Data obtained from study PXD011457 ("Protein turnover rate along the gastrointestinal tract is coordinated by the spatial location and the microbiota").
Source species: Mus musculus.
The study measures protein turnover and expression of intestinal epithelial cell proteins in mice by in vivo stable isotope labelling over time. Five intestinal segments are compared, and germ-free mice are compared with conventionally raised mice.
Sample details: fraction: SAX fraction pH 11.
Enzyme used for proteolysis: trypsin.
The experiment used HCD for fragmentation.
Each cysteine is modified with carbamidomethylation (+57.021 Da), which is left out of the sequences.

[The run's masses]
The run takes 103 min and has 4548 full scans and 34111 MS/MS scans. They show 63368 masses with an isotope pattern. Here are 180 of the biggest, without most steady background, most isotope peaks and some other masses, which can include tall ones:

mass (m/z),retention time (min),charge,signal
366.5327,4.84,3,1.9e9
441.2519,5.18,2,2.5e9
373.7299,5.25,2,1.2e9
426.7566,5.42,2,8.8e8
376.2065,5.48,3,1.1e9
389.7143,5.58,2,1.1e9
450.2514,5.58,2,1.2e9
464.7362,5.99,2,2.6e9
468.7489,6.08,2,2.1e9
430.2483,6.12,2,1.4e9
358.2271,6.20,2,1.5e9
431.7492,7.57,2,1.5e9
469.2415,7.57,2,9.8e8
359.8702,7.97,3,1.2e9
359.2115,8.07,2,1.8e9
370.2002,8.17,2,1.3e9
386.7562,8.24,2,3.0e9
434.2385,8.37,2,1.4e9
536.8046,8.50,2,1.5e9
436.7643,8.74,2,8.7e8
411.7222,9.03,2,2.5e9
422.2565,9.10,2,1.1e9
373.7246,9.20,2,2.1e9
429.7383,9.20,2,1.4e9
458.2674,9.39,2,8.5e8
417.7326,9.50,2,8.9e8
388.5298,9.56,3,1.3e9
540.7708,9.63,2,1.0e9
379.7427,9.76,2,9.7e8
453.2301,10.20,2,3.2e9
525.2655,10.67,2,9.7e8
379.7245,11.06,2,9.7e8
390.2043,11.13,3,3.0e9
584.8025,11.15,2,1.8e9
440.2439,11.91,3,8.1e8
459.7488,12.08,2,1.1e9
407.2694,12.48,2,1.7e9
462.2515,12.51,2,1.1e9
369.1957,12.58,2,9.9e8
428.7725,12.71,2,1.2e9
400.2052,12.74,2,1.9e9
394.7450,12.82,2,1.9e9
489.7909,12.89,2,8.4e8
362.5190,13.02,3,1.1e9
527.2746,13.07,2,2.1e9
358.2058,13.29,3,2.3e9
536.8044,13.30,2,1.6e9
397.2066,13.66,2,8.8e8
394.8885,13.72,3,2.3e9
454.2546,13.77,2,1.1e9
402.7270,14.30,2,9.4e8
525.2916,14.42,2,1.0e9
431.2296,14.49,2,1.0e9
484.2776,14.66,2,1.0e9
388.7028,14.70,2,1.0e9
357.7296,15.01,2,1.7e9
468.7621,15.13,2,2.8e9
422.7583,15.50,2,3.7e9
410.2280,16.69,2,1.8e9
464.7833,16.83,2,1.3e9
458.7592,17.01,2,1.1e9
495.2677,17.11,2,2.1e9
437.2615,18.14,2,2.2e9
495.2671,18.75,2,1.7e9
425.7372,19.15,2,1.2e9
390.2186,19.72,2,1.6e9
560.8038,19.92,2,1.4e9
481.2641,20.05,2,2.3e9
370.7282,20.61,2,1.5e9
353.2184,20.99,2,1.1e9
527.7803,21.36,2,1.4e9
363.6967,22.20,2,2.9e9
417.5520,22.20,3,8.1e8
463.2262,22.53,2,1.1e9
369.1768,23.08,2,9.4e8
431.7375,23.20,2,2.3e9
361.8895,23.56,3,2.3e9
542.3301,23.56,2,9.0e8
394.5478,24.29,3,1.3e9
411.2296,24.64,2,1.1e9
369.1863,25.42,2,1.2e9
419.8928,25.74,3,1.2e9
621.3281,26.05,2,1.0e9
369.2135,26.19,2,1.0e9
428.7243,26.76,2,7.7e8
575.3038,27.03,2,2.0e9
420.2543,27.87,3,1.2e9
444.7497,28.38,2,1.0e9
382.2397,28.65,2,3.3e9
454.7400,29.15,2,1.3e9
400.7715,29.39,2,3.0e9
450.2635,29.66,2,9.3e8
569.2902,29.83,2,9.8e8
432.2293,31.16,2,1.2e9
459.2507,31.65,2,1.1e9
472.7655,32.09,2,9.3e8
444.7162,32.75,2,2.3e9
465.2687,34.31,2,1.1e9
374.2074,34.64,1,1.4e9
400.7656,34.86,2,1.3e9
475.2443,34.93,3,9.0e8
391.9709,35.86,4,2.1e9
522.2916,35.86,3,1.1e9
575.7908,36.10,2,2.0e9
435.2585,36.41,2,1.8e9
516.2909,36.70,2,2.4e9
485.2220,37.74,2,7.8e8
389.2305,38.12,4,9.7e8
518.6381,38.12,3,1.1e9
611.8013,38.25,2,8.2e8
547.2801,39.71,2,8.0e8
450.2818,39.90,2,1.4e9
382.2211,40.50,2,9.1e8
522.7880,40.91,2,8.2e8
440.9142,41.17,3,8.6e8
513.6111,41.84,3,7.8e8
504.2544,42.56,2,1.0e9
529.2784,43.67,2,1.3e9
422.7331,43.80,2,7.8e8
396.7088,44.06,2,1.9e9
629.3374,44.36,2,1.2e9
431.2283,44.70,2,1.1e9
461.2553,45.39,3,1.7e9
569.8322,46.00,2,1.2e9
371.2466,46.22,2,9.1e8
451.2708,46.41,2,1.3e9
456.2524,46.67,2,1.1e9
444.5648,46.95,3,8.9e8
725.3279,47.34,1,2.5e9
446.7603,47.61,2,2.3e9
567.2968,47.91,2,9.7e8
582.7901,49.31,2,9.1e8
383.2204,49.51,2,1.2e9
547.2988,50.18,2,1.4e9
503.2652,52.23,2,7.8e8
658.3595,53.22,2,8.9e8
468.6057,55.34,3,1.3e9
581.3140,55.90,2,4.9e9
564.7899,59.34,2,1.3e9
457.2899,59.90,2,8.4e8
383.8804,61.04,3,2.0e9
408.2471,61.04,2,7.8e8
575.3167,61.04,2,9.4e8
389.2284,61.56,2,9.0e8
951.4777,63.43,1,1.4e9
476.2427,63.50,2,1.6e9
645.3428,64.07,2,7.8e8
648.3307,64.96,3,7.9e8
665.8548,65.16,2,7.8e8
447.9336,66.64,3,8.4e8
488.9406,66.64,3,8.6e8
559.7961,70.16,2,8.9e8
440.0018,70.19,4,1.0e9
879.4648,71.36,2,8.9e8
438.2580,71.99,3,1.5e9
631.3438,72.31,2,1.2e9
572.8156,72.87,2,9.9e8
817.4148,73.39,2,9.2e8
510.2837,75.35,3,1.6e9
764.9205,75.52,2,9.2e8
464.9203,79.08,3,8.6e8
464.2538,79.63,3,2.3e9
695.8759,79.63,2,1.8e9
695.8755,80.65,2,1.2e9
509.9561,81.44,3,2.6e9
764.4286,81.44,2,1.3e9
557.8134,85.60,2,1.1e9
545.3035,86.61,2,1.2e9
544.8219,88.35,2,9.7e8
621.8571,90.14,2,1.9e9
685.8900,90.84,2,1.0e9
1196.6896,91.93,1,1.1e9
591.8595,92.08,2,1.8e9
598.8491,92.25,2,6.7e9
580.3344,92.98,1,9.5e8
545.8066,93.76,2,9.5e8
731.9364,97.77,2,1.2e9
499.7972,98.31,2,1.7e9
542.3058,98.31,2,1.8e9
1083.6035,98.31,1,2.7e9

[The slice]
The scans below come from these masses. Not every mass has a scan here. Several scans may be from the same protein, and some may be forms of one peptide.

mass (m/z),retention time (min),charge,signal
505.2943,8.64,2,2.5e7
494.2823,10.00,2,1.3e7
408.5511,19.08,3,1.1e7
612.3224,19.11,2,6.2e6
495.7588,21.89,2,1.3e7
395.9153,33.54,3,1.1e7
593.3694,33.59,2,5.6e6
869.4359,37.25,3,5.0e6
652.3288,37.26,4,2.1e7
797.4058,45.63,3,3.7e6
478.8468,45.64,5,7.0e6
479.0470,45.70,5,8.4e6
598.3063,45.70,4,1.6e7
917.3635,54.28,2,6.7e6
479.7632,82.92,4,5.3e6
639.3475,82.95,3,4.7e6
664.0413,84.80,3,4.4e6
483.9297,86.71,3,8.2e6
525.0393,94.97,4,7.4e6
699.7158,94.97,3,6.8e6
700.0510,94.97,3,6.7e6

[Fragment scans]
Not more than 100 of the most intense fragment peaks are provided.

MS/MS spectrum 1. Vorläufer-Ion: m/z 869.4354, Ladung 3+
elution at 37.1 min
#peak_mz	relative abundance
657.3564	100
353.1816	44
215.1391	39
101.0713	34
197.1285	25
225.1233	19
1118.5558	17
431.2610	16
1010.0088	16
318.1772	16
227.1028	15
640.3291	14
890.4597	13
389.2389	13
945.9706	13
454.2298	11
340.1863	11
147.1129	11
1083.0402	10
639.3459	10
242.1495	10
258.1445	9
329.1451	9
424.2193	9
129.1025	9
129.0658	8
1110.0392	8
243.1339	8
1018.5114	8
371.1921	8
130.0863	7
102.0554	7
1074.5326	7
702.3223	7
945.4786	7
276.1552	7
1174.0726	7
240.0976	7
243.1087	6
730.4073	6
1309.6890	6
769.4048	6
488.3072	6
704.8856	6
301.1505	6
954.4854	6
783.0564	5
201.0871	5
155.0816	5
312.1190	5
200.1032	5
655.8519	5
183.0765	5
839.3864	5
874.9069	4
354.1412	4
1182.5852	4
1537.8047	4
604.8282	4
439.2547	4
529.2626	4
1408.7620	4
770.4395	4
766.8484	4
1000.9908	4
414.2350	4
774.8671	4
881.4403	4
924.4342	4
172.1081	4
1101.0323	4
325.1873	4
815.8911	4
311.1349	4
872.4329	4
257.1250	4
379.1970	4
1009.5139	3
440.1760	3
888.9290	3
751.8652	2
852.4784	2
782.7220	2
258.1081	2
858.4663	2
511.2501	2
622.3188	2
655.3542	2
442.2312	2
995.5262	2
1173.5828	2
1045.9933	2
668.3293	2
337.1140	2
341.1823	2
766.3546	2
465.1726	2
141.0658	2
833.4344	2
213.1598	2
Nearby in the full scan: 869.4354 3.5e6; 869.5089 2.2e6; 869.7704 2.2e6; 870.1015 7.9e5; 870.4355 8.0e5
Ranked matches:
1. ELQAEQQNQEVTGRHQNQVLEK	99%
Marked peaks: 101.0713 -> immonium Q, 102.0554 -> a1, 129.1025 -> y1-H2O, 130.0863 -> y1-NH3, 147.1129 -> y1, 172.1081 -> internal QA-CO, 183.0765 -> internal AE-H2O, 200.1032 -> internal QA, 201.0871 -> internal AE, 213.1598 -> internal VL, 215.1391 -> a2, 225.1233 -> b2-H2O, 240.0976 -> internal EQ-H2O, 242.1495 -> internal LQ, 243.1087 -> internal QN, 243.1339 -> b2, 257.1250 -> internal QQ, 258.1081 -> internal EQ, 258.1445 -> y2-H2O, 276.1552 -> y2, 311.1349 -> internal QAE-H2O, 329.1451 -> internal QAE, 353.1816 -> b3-H2O, 371.1921 -> b3, 389.2389 -> y3, 414.2350 -> a4, 424.2193 -> b4-H2O, 442.2312 -> b4, 488.3072 -> y4, 604.8282 -> y10 2+, 655.3542 -> y11 2+, 704.8856 -> y12 2+, 730.4073 -> y6, 769.4048 -> y13 2+, 833.4344 -> y14 2+, 858.4663 -> y7, 890.4597 -> y15 2+, 945.4786 -> y16-H2O 2+, 945.9706 -> y16-NH3 2+, 954.4854 -> y16 2+, 995.5262 -> y8, 1009.5139 -> y17-H2O 2+, 1010.0088 -> y17-NH3 2+, 1018.5114 -> y17 2+, 1074.5326 -> y18-NH3 2+, 1083.0402 -> y18 2+, 1110.0392 -> y19-NH3 2+, 1118.5558 -> y19 2+, 1173.5828 -> y20-H2O 2+, 1174.0726 -> y20-NH3 2+, 1182.5852 -> y20 2+, 1309.6890 -> y11, 1408.7620 -> y12, 1537.8047 -> y13

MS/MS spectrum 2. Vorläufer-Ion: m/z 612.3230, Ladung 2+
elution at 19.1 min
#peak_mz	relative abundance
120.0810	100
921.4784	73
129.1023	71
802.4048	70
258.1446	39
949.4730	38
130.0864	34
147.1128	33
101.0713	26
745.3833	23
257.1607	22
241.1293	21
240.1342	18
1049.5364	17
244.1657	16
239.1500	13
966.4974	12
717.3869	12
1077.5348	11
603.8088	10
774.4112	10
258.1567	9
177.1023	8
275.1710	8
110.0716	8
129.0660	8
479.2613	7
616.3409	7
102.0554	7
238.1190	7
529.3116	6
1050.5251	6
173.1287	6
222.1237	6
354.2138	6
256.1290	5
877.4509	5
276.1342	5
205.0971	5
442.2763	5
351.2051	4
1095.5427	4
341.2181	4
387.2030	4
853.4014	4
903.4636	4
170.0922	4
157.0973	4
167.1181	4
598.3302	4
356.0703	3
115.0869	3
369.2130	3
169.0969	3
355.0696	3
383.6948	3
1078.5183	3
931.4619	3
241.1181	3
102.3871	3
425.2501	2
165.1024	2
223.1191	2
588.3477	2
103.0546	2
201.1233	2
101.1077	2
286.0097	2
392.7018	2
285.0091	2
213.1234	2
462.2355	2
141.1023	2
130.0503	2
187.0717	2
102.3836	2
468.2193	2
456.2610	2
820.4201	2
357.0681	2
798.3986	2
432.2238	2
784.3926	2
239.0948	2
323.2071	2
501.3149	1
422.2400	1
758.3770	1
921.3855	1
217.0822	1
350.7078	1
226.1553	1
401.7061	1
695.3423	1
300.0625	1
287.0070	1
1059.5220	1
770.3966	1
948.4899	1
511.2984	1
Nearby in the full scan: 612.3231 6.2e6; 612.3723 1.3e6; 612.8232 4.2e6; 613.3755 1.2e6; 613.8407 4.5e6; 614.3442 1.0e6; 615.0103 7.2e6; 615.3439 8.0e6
Ranked matches:
1. TRLASSEGFQK	99%
Marked peaks: 101.0713 -> immonium Q, 101.1077 -> immonium K, 102.0554 -> immonium E, 120.0810 -> immonium F, 129.1023 -> y1-H2O, 130.0864 -> y1-NH3, 147.1128 -> y1, 177.1023 -> internal GF-CO, 187.0717 -> internal EG, 205.0971 -> internal GF, 217.0822 -> internal SE, 241.1293 -> b2-NH3, 257.1607 -> y2-H2O, 258.1446 -> y2-NH3, 258.1567 -> b2, 275.1710 -> y2, 276.1342 -> internal FQ, 354.2138 -> b3-NH3, 392.7018 -> b8-H2O 2+, 401.7061 -> b8 2+, 422.2400 -> y3, 425.2501 -> b4-NH3, 442.2763 -> b4, 462.2355 -> y4-NH3, 479.2613 -> y4, 501.3149 -> a5, 511.2984 -> b5-H2O, 529.3116 -> b5, 588.3477 -> a6, 598.3302 -> b6-H2O, 603.8088 -> precursor-NH3 2+, 616.3409 -> b6, 695.3423 -> y6, 717.3869 -> a7, 745.3833 -> b7, 774.4112 -> a8, 784.3926 -> b8-H2O, 802.4048 -> b8, 853.4014 -> y8, 921.4784 -> a9, 931.4619 -> b9-H2O, 949.4730 -> b9, 966.4974 -> y9, 1049.5364 -> a10, 1059.5220 -> b10-H2O, 1077.5348 -> b10

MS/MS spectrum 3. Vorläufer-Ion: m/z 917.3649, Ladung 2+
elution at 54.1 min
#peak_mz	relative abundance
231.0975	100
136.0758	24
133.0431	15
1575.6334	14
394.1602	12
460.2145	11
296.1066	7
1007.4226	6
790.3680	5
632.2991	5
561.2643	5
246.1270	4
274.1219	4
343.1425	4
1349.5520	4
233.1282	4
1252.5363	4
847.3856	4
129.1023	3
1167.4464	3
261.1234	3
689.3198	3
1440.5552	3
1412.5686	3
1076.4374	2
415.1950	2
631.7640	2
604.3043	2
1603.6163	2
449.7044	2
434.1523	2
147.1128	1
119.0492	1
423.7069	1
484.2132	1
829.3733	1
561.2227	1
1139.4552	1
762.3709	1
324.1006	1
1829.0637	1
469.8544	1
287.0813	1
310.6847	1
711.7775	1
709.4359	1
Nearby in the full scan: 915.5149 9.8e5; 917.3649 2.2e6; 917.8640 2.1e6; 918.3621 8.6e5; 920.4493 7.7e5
Ranked matches:
1. SRTDTAGTGCCLCYPD	99%
Marked peaks: 133.0431 -> immonium C(cam), 136.0758 -> immonium Y, 231.0975 -> y2, 233.1282 -> internal YP-CO, 246.1270 -> internal CL-CO, 261.1234 -> internal YP, 274.1219 -> internal CL, 296.1066 -> internal CY-CO, 324.1006 -> internal CY, 394.1602 -> y3, 415.1950 -> b9-H2O 2+, 434.1523 -> internal CCL, 460.2145 -> b4, 561.2643 -> b5, 604.3043 -> a6, 631.7640 -> b12-H2O 2+, 632.2991 -> b6, 689.3198 -> b7, 711.7775 -> b13-H2O 2+, 762.3709 -> a8, 790.3680 -> b8, 829.3733 -> b9-H2O, 847.3856 -> b9, 1007.4226 -> b10, 1139.4552 -> a11, 1167.4464 -> b11, 1412.5686 -> a13, 1440.5552 -> b13, 1575.6334 -> a14, 1603.6163 -> b14

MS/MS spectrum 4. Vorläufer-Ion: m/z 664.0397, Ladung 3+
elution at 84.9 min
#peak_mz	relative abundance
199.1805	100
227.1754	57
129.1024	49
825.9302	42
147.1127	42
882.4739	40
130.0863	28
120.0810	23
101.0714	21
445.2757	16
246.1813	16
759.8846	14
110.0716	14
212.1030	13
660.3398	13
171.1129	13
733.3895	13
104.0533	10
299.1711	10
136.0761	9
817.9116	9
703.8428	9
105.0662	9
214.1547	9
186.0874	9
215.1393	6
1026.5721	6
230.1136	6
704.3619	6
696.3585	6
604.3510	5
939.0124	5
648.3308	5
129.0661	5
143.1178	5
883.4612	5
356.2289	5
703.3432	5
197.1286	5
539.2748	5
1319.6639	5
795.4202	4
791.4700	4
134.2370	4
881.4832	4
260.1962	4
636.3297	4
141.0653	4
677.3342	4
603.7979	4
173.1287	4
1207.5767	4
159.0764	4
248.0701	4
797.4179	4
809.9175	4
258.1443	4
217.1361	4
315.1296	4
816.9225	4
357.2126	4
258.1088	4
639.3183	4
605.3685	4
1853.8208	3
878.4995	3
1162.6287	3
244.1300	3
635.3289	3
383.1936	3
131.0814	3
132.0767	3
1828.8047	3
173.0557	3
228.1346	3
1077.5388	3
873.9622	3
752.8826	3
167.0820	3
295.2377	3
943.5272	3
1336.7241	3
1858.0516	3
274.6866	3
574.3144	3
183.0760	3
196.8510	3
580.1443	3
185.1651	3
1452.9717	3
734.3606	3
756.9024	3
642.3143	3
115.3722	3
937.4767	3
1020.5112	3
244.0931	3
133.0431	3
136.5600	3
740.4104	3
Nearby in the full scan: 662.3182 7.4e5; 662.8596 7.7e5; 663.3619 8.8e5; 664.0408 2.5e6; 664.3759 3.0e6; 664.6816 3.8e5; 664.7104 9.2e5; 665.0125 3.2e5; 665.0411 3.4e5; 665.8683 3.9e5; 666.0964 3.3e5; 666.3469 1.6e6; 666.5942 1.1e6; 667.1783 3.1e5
Ranked matches:
1. LLLGQEEGLRHGLEAQVK	99%
Marked peaks: 101.0714 -> immonium Q, 110.0716 -> immonium H, 129.1024 -> y1-H2O, 130.0863 -> y1-NH3, 143.1178 -> internal LG-CO, 147.1127 -> y1, 171.1129 -> internal LG, 186.0874 -> internal GQ, 199.1805 -> a2, 227.1754 -> b2, 228.1346 -> internal QV, 230.1136 -> internal QE-CO, 246.1813 -> y2, 258.1088 -> internal QE, 299.1711 -> internal LGQ, 315.1296 -> internal GQE, 356.2289 -> y3-H2O, 357.2126 -> y3-NH3, 445.2757 -> y4, 574.3144 -> y5, 604.3510 -> y11 2+, 733.3895 -> y13 2+, 797.4179 -> y14 2+, 816.9225 -> y15-H2O 2+, 825.9302 -> y15 2+, 873.9622 -> y16-NH3 2+, 881.4832 -> y8, 882.4739 -> y16 2+, 939.0124 -> y17 2+, 1336.7241 -> y12

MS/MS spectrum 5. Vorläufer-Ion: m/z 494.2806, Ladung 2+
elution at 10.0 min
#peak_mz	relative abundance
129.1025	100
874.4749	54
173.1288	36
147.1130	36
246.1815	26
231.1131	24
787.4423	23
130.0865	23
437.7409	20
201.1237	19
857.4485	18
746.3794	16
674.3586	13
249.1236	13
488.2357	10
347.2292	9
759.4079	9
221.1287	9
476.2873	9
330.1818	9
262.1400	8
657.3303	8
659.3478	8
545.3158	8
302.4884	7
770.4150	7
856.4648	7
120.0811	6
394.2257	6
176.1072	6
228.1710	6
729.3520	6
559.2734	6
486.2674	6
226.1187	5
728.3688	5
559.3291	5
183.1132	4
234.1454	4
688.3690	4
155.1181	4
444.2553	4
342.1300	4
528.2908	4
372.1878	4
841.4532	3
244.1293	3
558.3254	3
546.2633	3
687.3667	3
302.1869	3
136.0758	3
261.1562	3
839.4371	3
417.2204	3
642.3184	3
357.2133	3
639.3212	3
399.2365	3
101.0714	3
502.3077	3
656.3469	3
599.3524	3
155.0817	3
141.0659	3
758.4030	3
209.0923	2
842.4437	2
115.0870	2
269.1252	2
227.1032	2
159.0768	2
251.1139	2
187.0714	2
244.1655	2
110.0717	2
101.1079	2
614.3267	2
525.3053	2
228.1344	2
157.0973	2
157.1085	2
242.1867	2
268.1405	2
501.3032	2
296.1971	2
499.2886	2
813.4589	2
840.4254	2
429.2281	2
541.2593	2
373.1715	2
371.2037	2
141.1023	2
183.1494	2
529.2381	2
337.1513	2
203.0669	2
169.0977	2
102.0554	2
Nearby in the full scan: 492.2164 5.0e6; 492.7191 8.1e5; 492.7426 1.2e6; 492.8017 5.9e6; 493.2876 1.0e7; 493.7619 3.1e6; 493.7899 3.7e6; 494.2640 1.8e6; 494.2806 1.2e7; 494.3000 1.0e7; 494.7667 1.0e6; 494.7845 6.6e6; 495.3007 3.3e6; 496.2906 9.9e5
Ranked matches:
1. ISLERQNK	99%
Marked peaks: 101.0714 -> immonium Q, 101.1079 -> immonium K, 102.0554 -> immonium E, 129.1025 -> y1-H2O, 130.0865 -> y1-NH3, 147.1130 -> y1, 173.1288 -> a2, 183.1132 -> b2-H2O, 201.1237 -> b2, 244.1293 -> y2-NH3, 261.1562 -> y2, 296.1971 -> b3-H2O, 371.2037 -> y3-H2O, 372.1878 -> y3-NH3, 394.2257 -> y6 2+, 399.2365 -> internal LER, 429.2281 -> y7-NH3 2+, 437.7409 -> y7 2+, 486.2674 -> internal SLER, 528.2908 -> y4-NH3, 545.3158 -> y4, 599.3524 -> b5, 656.3469 -> y5-H2O, 657.3303 -> y5-NH3, 674.3586 -> y5, 770.4150 -> y6-NH3, 787.4423 -> y6, 813.4589 -> a7, 841.4532 -> b7, 856.4648 -> y7-H2O, 857.4485 -> y7-NH3, 874.4749 -> y7
Probably mixed in: VKAEGPGLSK/2 at m/z 493.29, with 228.1710 -> b2, 234.1454 -> y2, 347.2292 -> y3, 501.3032 -> y5, 558.3254 -> y6, 687.3667 -> y7, 758.4030 -> y8

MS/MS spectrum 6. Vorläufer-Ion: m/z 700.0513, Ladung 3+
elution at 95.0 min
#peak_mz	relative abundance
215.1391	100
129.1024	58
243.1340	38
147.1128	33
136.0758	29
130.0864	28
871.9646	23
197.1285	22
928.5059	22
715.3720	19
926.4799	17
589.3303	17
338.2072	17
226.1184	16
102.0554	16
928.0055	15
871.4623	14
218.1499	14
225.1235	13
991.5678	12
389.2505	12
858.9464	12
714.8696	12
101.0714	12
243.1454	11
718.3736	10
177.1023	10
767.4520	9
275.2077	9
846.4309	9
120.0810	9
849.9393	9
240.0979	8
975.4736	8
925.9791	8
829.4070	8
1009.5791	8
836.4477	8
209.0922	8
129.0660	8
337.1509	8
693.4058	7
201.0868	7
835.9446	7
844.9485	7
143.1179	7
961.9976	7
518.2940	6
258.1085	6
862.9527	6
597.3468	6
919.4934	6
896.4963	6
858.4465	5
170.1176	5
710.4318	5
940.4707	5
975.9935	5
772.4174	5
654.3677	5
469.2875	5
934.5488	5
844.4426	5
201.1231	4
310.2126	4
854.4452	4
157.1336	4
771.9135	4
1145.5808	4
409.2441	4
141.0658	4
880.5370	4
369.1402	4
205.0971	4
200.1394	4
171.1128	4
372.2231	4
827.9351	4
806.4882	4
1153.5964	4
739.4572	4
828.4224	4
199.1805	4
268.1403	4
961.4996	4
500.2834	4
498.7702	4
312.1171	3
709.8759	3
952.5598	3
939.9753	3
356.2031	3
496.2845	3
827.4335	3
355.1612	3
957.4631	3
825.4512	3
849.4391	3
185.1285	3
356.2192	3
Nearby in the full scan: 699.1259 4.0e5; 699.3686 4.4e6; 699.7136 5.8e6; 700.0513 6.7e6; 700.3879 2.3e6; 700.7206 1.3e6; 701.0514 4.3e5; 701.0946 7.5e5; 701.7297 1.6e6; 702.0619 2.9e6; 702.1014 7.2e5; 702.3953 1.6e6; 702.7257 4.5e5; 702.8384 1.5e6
Ranked matches:
1. ELLAQRLQGLEQEAENKK selected as M+1	99%
Marked peaks: 101.0714 -> immonium Q, 102.0554 -> a1, 129.1024 -> y1-H2O, 130.0864 -> y1-NH3, 143.1179 -> internal GL-CO, 147.1128 -> y1, 157.1336 -> internal LA-CO, 171.1128 -> internal GL, 185.1285 -> internal LA, 201.0868 -> internal EA, 215.1391 -> a2, 225.1235 -> b2-H2O, 240.0979 -> internal EQ-H2O, 243.1340 -> b2, 243.1454 -> internal NK, 258.1085 -> internal EQ, 275.2077 -> y2, 338.2072 -> b3-H2O, 356.2031 -> internal AQR, 356.2192 -> b3, 372.2231 -> y3-NH3, 389.2505 -> y3, 409.2441 -> b4-H2O, 469.2875 -> internal LAQR, 496.2845 -> b9-H2O 2+, 500.2834 -> y4-H2O, 518.2940 -> y4, 589.3303 -> y5, 693.4058 -> b6-H2O, 718.3736 -> y6, 771.9135 -> y13 2+, 772.4174 -> y13 2+ isotope, 806.4882 -> b7-H2O, 827.4335 -> y14-NH3 2+, 827.9351 -> y14-NH3 2+ isotope, 828.4224 -> y7-H2O, 829.4070 -> y7-NH3, 835.9446 -> y14 2+, 836.4477 -> y14 2+ isotope, 846.4309 -> y7, 862.9527 -> y15-NH3 2+, 871.4623 -> y15 2+, 871.9646 -> y15 2+ isotope, 919.4934 -> y16-NH3 2+, 928.0055 -> y16 2+, 928.5059 -> y16 2+ isotope, 934.5488 -> b8-H2O, 952.5598 -> b8, 957.4631 -> y8-H2O, 975.4736 -> y8, 991.5678 -> b9-H2O, 1009.5791 -> b9, 1145.5808 -> y10

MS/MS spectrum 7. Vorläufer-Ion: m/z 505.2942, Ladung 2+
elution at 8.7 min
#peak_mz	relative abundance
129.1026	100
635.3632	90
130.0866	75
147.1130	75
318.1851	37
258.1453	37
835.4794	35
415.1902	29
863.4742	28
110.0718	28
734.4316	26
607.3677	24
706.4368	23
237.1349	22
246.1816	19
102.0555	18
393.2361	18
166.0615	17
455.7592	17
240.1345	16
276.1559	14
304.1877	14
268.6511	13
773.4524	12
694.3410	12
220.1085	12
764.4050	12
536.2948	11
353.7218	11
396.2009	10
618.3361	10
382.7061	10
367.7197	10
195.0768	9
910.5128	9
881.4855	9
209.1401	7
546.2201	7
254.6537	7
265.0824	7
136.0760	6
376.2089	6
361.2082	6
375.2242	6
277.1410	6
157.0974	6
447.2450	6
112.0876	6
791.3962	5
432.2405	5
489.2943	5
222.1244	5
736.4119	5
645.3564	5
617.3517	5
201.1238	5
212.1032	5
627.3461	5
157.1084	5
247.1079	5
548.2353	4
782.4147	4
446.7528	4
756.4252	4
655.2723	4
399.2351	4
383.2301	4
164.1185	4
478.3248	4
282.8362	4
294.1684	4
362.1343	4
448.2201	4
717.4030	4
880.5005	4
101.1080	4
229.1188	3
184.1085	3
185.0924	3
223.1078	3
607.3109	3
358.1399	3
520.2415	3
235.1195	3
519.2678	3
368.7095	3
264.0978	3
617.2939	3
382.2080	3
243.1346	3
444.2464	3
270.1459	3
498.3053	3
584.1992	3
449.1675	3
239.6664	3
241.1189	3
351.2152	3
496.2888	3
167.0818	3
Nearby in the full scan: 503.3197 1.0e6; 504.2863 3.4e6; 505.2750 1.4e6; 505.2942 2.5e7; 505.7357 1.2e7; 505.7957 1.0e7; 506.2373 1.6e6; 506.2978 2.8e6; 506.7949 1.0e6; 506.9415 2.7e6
Ranked matches:
1. VHRLEVEK	99%
Marked peaks: 101.1080 -> immonium K, 102.0555 -> immonium E, 110.0718 -> immonium H, 112.0876 -> immonium R-NH3, 129.1026 -> y1-H2O, 130.0866 -> y1-NH3, 147.1130 -> y1, 201.1238 -> internal EV-CO, 209.1401 -> a2, 229.1188 -> internal EV, 237.1349 -> b2, 243.1346 -> internal LE, 258.1453 -> y2-H2O, 276.1559 -> y2, 294.1684 -> internal HR, 318.1851 -> b5 2+, 367.7197 -> b6 2+, 375.2242 -> y3, 376.2089 -> b3-NH3, 393.2361 -> b3, 399.2351 -> internal RLE, 432.2405 -> b7 2+, 446.7528 -> y7-H2O 2+, 447.2450 -> y7-NH3 2+, 455.7592 -> y7 2+, 489.2943 -> b4-NH3, 496.2888 -> precursor-H2O 2+, 498.3053 -> internal RLEV, 536.2948 -> internal HRLE, 607.3677 -> a5, 617.3517 -> y5, 618.3361 -> b5-NH3, 635.3632 -> b5, 706.4368 -> a6, 717.4030 -> b6-NH3, 734.4316 -> b6, 756.4252 -> y6-NH3, 773.4524 -> y6, 835.4794 -> a7, 863.4742 -> b7, 910.5128 -> y7

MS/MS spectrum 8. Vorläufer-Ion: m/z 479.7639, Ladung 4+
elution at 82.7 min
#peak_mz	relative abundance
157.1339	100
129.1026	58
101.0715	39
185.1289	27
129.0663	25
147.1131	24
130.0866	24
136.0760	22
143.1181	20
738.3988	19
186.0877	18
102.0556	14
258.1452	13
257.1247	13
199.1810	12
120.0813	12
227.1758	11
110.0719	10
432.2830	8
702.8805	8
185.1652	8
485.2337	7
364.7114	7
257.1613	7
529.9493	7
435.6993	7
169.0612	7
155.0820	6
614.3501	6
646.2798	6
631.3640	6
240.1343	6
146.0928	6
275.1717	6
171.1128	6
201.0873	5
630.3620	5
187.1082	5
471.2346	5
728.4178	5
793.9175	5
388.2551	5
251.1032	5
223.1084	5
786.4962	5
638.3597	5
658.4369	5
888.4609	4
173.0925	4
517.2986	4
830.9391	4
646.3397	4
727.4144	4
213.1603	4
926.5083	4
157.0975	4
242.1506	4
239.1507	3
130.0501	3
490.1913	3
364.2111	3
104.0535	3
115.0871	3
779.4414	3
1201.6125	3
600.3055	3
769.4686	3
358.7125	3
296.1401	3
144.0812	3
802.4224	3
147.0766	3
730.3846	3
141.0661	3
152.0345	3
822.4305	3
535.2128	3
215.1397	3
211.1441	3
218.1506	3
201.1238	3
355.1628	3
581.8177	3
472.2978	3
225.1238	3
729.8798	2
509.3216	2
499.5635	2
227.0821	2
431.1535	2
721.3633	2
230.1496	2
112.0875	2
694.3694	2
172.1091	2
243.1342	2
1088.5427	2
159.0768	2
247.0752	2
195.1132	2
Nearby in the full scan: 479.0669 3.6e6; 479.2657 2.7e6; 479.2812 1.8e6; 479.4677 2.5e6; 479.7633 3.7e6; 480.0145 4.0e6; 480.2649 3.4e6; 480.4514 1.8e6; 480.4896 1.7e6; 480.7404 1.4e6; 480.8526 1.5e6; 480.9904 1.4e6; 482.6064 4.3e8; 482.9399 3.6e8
Ranked matches:
1. ALAGQAELTRKMEELQK	99%
Marked peaks: 101.0715 -> immonium Q, 102.0556 -> immonium E, 104.0535 -> immonium M, 112.0875 -> immonium R-NH3, 129.1026 -> y1-H2O, 130.0866 -> y1-NH3, 147.1131 -> y1, 157.1339 -> a2, 185.1289 -> b2, 242.1506 -> internal LAG, 257.1247 -> internal AGQ, 257.1613 -> y2-H2O, 258.1452 -> y2-NH3, 275.1717 -> y2, 388.2551 -> y3, 517.2986 -> y4, 581.8177 -> y9 2+, 638.3597 -> y10 2+, 646.3397 -> y5, 694.3694 -> y11-NH3 2+, 702.8805 -> y11 2+, 729.8798 -> y12-NH3 2+, 730.3846 -> y12-NH3 2+ isotope, 738.3988 -> y12 2+, 793.9175 -> y13-NH3 2+, 802.4224 -> y13 2+, 822.4305 -> y14-NH3 2+, 830.9391 -> y14 2+

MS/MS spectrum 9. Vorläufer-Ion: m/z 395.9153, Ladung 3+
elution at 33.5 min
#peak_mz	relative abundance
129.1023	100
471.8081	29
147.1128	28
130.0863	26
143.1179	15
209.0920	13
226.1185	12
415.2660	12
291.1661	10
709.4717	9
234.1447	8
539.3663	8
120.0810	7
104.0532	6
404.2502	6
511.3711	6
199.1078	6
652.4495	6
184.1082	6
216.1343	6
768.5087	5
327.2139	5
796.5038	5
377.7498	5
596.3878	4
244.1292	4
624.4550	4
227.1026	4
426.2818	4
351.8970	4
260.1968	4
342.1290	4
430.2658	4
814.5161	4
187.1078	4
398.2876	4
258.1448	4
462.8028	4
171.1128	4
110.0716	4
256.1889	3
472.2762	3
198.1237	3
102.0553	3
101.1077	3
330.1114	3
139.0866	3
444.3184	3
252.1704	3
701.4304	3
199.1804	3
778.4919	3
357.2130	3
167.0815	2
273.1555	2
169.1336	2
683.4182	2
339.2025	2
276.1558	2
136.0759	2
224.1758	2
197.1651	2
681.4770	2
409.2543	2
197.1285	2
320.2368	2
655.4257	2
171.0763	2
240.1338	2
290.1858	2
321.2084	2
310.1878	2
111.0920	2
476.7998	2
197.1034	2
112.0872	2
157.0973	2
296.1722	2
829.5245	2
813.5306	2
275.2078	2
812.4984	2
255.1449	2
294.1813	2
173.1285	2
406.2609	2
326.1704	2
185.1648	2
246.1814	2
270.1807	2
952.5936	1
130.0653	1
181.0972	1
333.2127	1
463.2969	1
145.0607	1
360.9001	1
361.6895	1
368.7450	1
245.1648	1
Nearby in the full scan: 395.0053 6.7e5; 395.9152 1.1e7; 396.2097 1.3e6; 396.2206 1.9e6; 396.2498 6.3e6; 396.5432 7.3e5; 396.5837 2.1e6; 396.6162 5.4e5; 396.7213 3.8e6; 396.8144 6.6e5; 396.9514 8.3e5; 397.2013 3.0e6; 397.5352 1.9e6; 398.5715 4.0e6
Ranked matches:
1. DKLGRVILGSK	99%
Marked peaks: 101.1077 -> immonium K, 112.0872 -> immonium R-NH3, 129.1023 -> y1-H2O, 130.0863 -> y1-NH3, 147.1128 -> y1, 199.1078 -> b4-NH3 2+, 216.1343 -> a2, 226.1185 -> b2-H2O, 227.1026 -> b2-NH3, 234.1447 -> y2, 240.1338 -> internal LGS-H2O, 244.1292 -> b2, 258.1448 -> internal LGS, 273.1555 -> y3-H2O, 291.1661 -> y3, 327.2139 -> internal LGR, 339.2025 -> b3-H2O, 357.2130 -> b3, 377.7498 -> y7-H2O 2+, 404.2502 -> y4, 406.2609 -> y8-H2O 2+, 415.2660 -> y8 2+, 426.2818 -> internal LGRV, 462.8028 -> y9-H2O 2+, 463.2969 -> y9-NH3 2+, 471.8081 -> y9 2+, 476.7998 -> b9 2+, 812.4984 -> y8-NH3, 829.5245 -> y8, 952.5936 -> b9

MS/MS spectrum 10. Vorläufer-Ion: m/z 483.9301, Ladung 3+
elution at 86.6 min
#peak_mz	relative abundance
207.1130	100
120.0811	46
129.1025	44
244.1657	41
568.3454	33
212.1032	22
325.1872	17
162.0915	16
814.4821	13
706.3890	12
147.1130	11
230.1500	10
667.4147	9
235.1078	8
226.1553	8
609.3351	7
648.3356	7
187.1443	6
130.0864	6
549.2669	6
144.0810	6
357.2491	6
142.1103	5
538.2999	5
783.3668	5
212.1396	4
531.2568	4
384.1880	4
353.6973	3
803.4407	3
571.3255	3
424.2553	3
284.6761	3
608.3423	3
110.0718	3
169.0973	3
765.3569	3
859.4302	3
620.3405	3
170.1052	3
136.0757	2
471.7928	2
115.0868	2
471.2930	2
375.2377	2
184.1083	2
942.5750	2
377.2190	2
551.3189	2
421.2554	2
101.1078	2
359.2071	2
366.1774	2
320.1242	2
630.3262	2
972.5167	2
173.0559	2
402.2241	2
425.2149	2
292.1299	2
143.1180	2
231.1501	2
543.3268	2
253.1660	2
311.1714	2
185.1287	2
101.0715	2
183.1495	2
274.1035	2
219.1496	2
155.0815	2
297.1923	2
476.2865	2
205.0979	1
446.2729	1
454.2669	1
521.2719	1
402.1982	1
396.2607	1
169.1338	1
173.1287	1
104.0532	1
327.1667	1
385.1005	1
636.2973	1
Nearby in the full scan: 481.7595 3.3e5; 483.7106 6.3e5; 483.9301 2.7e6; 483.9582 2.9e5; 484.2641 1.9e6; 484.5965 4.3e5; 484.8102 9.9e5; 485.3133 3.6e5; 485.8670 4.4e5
Ranked matches:
1. SFGDTKFVPNLPK	99%
Marked peaks: 101.1078 -> immonium K, 120.0811 -> immonium F, 129.1025 -> y1-H2O, 130.0864 -> y1-NH3, 147.1130 -> y1, 173.0559 -> internal GD, 184.1083 -> internal PN-CO, 205.0979 -> internal FG, 207.1130 -> a2, 212.1032 -> internal PN, 212.1396 -> internal TK-H2O, 226.1553 -> y2-H2O, 230.1500 -> internal TK, 235.1078 -> b2, 244.1657 -> y2, 274.1035 -> internal GDT, 284.6761 -> y5 2+, 292.1299 -> b3, 311.1714 -> internal VPN, 320.1242 -> internal FGD, 325.1872 -> internal PNL, 357.2491 -> y3, 359.2071 -> internal TKF-H2O, 375.2377 -> internal KFV, 377.2190 -> internal TKF, 402.1982 -> internal GDTK, 424.2553 -> internal VPNL, 454.2669 -> y4-NH3, 471.2930 -> y4, 471.7928 -> y8 2+, 476.2865 -> internal TKFV, 551.3189 -> y5-NH3, 568.3454 -> y5, 608.3423 -> y11 2+, 636.2973 -> b6, 667.4147 -> y6, 765.3569 -> b7-H2O, 783.3668 -> b7, 814.4821 -> y7, 942.5750 -> y8

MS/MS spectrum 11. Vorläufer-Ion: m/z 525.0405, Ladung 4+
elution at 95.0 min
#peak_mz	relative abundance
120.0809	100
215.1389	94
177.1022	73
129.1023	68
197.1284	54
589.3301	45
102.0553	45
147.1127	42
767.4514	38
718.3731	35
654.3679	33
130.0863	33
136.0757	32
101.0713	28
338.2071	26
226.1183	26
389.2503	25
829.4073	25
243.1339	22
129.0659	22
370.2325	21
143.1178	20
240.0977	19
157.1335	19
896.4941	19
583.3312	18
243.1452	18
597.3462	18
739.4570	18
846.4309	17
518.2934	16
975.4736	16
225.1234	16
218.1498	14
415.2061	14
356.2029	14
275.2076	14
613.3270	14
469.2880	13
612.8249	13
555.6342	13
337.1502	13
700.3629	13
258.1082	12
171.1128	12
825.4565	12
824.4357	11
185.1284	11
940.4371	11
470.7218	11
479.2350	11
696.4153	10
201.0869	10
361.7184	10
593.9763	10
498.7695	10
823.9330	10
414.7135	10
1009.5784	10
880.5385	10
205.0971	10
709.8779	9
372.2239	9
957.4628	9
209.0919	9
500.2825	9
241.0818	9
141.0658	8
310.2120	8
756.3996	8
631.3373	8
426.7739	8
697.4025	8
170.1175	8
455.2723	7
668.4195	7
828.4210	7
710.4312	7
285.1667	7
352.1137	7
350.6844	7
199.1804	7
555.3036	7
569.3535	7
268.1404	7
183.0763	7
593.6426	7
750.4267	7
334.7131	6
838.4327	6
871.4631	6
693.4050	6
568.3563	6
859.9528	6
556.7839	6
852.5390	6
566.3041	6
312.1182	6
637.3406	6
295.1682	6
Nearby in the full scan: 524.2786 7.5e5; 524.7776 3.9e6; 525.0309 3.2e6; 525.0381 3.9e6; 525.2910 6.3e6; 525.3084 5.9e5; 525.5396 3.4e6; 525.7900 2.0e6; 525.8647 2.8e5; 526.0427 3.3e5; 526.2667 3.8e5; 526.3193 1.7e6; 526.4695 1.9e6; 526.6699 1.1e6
Ranked matches:
1. ELLAQRLQGLEQEAENKK	99%
Marked peaks: 101.0713 -> immonium Q, 102.0553 -> a1, 129.1023 -> y1-H2O, 130.0863 -> y1-NH3, 147.1127 -> y1, 215.1389 -> a2, 225.1234 -> b2-H2O, 243.1339 -> b2, 275.2076 -> y2, 295.1682 -> y5 2+, 338.2071 -> b3-H2O, 350.6844 -> y6-H2O 2+, 356.2029 -> internal AQR, 372.2239 -> y3-NH3, 389.2503 -> y3, 414.7135 -> y7-H2O 2+, 415.2061 -> y7-NH3 2+, 455.2723 -> internal RLQG, 469.2880 -> internal LAQR, 479.2350 -> y8-H2O 2+, 500.2825 -> y4-H2O, 518.2934 -> y4, 589.3301 -> y5, 693.4050 -> b6-H2O, 700.3629 -> y6-H2O, 718.3731 -> y6, 828.4210 -> y7-H2O, 829.4073 -> y7-NH3, 846.4309 -> y7, 871.4631 -> y15 2+, 957.4628 -> y8-H2O, 975.4736 -> y8, 1009.5784 -> b9

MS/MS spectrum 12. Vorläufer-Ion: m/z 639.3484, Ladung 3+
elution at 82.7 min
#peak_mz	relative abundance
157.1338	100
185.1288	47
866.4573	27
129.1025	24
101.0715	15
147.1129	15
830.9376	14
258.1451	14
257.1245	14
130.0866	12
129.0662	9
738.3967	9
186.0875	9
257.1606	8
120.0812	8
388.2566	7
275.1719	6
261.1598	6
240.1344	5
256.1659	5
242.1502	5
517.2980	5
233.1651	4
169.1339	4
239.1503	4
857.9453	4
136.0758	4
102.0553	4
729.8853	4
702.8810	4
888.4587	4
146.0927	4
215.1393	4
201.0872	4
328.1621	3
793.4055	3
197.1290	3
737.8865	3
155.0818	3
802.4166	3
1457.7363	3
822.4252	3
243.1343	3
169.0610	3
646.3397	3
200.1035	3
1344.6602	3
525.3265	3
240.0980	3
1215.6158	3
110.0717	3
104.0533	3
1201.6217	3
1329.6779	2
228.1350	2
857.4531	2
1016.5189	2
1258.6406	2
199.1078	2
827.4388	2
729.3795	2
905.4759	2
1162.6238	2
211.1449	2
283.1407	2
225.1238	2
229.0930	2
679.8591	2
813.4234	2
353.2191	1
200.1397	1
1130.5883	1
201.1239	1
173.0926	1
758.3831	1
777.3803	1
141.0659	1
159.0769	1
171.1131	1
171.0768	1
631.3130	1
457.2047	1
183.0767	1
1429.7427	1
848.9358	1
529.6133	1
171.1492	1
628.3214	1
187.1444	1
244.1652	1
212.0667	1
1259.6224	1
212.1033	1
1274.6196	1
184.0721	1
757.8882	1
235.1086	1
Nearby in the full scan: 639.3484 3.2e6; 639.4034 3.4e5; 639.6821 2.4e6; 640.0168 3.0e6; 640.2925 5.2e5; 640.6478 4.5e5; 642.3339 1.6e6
Same neutral mass as scan 8, at another charge and at about the same time. The peaks in common include that scan's y1, y2, y3, y4, y5, y11 2+, y12 2+ and y14 2+.
Ranked matches:
1. ALAGQAELTRKMEELQK	99%
Marked peaks: 101.0715 -> immonium Q, 102.0553 -> immonium E, 104.0533 -> immonium M, 129.0662 -> internal AG, 129.1025 -> y1-H2O, 130.0866 -> y1-NH3, 147.1129 -> y1, 157.1338 -> a2, 173.0926 -> internal AE-CO, 183.0767 -> internal AE-H2O, 185.1288 -> b2, 186.0875 -> internal GQ, 187.1444 -> internal LT-CO, 197.1290 -> internal LT-H2O, 200.1035 -> internal QA, 201.0872 -> internal AE, 215.1393 -> internal LT, 225.1238 -> internal EL-H2O, 242.1502 -> internal LQ, 243.1343 -> internal EL, 256.1659 -> b3, 257.1245 -> internal AGQ, 257.1606 -> y2-H2O, 258.1451 -> y2-NH3, 275.1719 -> y2, 328.1621 -> internal AGQA, 388.2566 -> y3, 517.2980 -> y4, 646.3397 -> y5, 702.8810 -> y11 2+, 729.8853 -> y12-NH3 2+, 738.3967 -> y12 2+, 777.3803 -> y6, 822.4252 -> y14-NH3 2+, 830.9376 -> y14 2+, 857.4531 -> y15-H2O 2+, 857.9453 -> y15-NH3 2+, 866.4573 -> y15 2+, 905.4759 -> y7, 1162.6238 -> y9

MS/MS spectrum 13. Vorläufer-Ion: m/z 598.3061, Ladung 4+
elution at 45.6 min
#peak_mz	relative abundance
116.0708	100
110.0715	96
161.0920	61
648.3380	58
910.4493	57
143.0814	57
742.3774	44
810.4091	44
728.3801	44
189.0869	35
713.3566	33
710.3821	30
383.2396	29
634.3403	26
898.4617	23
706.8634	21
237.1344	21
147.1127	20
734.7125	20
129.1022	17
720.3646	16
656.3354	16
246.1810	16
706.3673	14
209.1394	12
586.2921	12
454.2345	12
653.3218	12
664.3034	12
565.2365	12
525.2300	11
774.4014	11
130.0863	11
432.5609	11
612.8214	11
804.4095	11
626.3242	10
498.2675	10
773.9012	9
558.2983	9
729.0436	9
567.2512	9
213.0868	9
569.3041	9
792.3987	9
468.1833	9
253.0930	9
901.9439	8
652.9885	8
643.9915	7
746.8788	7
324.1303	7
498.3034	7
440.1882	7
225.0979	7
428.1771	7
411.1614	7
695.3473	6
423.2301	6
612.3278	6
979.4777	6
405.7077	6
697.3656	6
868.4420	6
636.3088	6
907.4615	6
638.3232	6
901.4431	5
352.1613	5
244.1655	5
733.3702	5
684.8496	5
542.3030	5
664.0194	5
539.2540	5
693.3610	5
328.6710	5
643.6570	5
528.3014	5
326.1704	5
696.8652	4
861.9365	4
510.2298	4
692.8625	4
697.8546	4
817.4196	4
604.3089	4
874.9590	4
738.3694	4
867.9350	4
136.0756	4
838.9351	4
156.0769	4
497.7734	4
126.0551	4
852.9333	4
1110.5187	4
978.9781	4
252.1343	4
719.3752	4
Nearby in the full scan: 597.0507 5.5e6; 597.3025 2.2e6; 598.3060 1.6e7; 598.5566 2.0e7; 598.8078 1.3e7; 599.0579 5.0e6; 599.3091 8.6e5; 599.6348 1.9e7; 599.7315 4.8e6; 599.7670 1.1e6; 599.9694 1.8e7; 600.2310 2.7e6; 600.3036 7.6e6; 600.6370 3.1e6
Ranked matches:
1. STPDLLRDQRETAPPGSADHVK	99%
Marked peaks: 110.0715 -> immonium H, 129.1022 -> y1-H2O, 130.0863 -> y1-NH3, 147.1127 -> y1, 161.0920 -> a2, 189.0869 -> b2, 209.1394 -> internal HV-CO, 213.0868 -> internal PD, 225.0979 -> internal DH-CO, 237.1344 -> internal HV, 246.1810 -> y2, 252.1343 -> internal PPG, 253.0930 -> internal DH, 324.1303 -> internal ADH, 326.1704 -> internal PDL, 328.6710 -> y6 2+, 352.1613 -> internal DHV, 383.2396 -> y3, 405.7077 -> y8 2+, 411.1614 -> internal SADH, 428.1771 -> internal PGSAD, 454.2345 -> y9 2+, 498.2675 -> y4, 498.3034 -> internal DLLR, 525.2300 -> internal PPGSAD, 565.2365 -> internal PGSADH, 569.3041 -> y5, 626.3242 -> y17 3+, 638.3232 -> y6-H2O, 656.3354 -> y6, 664.0194 -> y18 3+, 695.3473 -> y7-H2O, 697.8546 -> b12-H2O 2+, 706.8634 -> b12 2+, 710.3821 -> internal PDLLRD, 713.3566 -> y7, 733.3702 -> b13-H2O 2+, 734.7125 -> y20 3+, 738.3694 -> y14-NH3 2+, 742.3774 -> b13 2+, 746.8788 -> y14 2+, 792.3987 -> y8-H2O, 810.4091 -> y8, 867.9350 -> b16 2+, 868.4420 -> b16 2+ isotope, 898.4617 -> b8, 907.4615 -> y9

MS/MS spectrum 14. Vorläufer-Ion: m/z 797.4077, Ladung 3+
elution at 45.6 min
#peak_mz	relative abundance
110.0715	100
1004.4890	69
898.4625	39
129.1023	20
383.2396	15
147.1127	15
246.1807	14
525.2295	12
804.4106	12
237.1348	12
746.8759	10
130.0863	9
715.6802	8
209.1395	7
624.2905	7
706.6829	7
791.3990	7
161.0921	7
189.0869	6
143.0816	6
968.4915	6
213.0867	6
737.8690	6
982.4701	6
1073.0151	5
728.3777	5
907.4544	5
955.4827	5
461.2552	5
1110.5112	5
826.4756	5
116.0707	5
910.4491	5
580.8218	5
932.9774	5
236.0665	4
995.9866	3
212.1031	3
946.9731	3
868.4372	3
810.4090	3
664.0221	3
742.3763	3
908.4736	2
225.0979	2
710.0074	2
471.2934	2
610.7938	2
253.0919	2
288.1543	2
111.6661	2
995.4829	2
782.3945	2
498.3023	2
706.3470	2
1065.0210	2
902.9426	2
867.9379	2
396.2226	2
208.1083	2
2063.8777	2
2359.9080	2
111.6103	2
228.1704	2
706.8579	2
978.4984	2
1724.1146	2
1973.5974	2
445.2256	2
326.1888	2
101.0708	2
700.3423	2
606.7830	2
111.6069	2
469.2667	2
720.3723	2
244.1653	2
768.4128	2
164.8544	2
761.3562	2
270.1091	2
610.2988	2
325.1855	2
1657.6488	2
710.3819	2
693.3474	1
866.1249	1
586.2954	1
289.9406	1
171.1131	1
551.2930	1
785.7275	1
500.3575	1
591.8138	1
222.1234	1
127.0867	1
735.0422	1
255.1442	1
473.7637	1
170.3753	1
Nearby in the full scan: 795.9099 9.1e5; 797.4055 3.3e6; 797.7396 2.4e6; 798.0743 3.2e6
Same neutral mass as scan 13, in a different charge state and at about the same time. Shared peaks include that scan's b13 2+, b16 2+, y1, y2, y3, y8, y9 and y14 2+.
Ranked matches:
1. STPDLLRDQRETAPPGSADHVK	98%
Marked peaks: 101.0708 -> immonium Q, 110.0715 -> immonium H, 129.1023 -> y1-H2O, 130.0863 -> y1-NH3, 147.1127 -> y1, 161.0921 -> a2, 189.0869 -> b2, 209.1395 -> internal HV-CO, 213.0867 -> internal PD, 225.0979 -> internal DH-CO, 228.1704 -> y2-H2O, 237.1348 -> internal HV, 246.1807 -> y2, 253.0919 -> internal DH, 383.2396 -> y3, 445.2256 -> y9-H2O 2+, 498.3023 -> internal DLLR, 525.2295 -> internal PPGSAD, 551.2930 -> y5-H2O, 591.8138 -> b10 2+, 706.8579 -> b12 2+, 710.3819 -> internal PDLLRD, 737.8690 -> y14-H2O 2+, 742.3763 -> b13 2+, 746.8759 -> y14 2+, 782.3945 -> b14-NH3 2+, 791.3990 -> precursor-H2O 3+, 810.4090 -> y8, 867.9379 -> b16 2+, 868.4372 -> b16 2+ isotope, 898.4625 -> b8, 902.9426 -> b17-NH3 2+, 907.4544 -> y9, 946.9731 -> b18 2+, 978.4984 -> y10, 995.4829 -> b19-H2O 2+, 995.9866 -> b19-H2O 2+ isotope, 1004.4890 -> b19 2+, 1073.0151 -> b20 2+

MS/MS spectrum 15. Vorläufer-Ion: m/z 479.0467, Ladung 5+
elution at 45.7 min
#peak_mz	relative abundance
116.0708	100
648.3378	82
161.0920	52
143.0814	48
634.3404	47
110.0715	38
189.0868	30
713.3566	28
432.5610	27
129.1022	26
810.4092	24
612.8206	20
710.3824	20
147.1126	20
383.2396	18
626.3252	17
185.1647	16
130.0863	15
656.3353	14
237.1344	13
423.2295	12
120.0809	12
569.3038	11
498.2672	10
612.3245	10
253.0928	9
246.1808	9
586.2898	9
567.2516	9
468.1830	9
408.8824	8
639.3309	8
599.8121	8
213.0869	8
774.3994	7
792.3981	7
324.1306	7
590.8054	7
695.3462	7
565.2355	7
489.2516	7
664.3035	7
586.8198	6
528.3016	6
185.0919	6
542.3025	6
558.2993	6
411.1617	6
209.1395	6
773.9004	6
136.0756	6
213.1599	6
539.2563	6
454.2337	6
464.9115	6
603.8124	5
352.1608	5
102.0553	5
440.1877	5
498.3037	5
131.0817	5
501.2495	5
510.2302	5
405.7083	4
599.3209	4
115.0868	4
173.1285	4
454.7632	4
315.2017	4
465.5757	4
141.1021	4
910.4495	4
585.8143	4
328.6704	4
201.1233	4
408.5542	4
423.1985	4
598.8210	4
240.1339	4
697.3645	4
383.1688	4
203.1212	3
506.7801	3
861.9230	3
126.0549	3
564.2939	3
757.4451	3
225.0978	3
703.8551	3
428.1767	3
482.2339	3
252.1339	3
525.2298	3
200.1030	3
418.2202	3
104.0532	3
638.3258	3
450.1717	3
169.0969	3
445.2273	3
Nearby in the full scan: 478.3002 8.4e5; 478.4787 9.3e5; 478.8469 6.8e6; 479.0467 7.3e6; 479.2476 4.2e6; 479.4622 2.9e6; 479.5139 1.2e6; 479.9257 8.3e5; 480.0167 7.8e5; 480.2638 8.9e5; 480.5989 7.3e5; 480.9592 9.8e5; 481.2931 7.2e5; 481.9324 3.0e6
Ranked matches:
1. STPDLLRDQRETAPPGSADHVK selected as M+1	98%
Marked peaks: 102.0553 -> immonium E, 110.0715 -> immonium H, 129.1022 -> y1-H2O, 130.0863 -> y1-NH3, 147.1126 -> y1, 161.0920 -> a2, 189.0868 -> b2, 246.1808 -> y2, 252.1339 -> internal PPG, 324.1306 -> internal ADH, 328.6704 -> y6 2+, 352.1608 -> internal DHV, 383.2396 -> y3, 405.7083 -> y8 2+, 411.1617 -> internal SADH, 423.1985 -> internal ADHV, 428.1767 -> internal PGSAD, 445.2273 -> y9-H2O 2+, 454.2337 -> y9 2+, 498.2672 -> y4, 498.3037 -> internal DLLR, 525.2298 -> internal PPGSAD, 565.2355 -> internal PGSADH, 569.3038 -> y5, 626.3252 -> y17 3+, 638.3258 -> y6-H2O, 639.3309 -> y6-H2O isotope, 656.3353 -> y6, 695.3462 -> y7-H2O, 710.3824 -> internal PDLLRD, 713.3566 -> y7, 792.3981 -> y8-H2O, 810.4092 -> y8

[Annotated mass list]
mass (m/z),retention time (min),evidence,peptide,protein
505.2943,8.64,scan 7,VHRLEVEK,Cgn
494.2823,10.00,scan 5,ISLERQNK,Cgn (or a close relative)
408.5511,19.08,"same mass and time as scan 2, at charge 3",TRLASSEGFQK,Cgn
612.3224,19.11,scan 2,TRLASSEGFQK,Cgn
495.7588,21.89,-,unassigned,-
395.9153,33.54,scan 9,DKLGRVILGSK,Dpp3
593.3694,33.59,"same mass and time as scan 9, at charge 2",DKLGRVILGSK,Dpp3
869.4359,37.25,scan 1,ELQAEQQNQEVTGRHQNQVLEK,a variant or close relative of Cgn
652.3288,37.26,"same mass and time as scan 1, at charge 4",ELQAEQQNQEVTGRHQNQVLEK,a variant or close relative of Cgn
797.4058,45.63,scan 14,STPDLLRDQRETAPPGSADHVK,Cgn
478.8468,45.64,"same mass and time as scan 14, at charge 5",STPDLLRDQRETAPPGSADHVK,Cgn
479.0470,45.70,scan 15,STPDLLRDQRETAPPGSADHVK selected as M+1,Cgn
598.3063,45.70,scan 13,STPDLLRDQRETAPPGSADHVK,Cgn
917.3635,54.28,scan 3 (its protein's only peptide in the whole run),SRTDTAGTGCCLCYPD,Tspan15 (rests on one peptide)
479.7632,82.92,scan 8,ALAGQAELTRKMEELQK,Cgn
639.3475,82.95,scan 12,ALAGQAELTRKMEELQK,Cgn
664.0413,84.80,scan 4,LLLGQEEGLRHGLEAQVK,Cgn
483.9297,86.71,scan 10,SFGDTKFVPNLPK,Dpp3
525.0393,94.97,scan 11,ELLAQRLQGLEQEAENKK,Cgn
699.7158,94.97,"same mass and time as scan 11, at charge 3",ELLAQRLQGLEQEAENKK,Cgn
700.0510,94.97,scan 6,ELLAQRLQGLEQEAENKK selected as M+1,Cgn

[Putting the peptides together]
- Scans 1, 2, 4, 5, 6, 7, 8, 11, 12, 13, 14 and 15: 8 peptides of Cingulin (Cgn, P59242) or of its close relatives.
- Scans 9 and 10: 2 peptides of Dipeptidyl peptidase 3 (Dpp3, Q99KK7). These scans cover residues 108-131 of its 738 residues.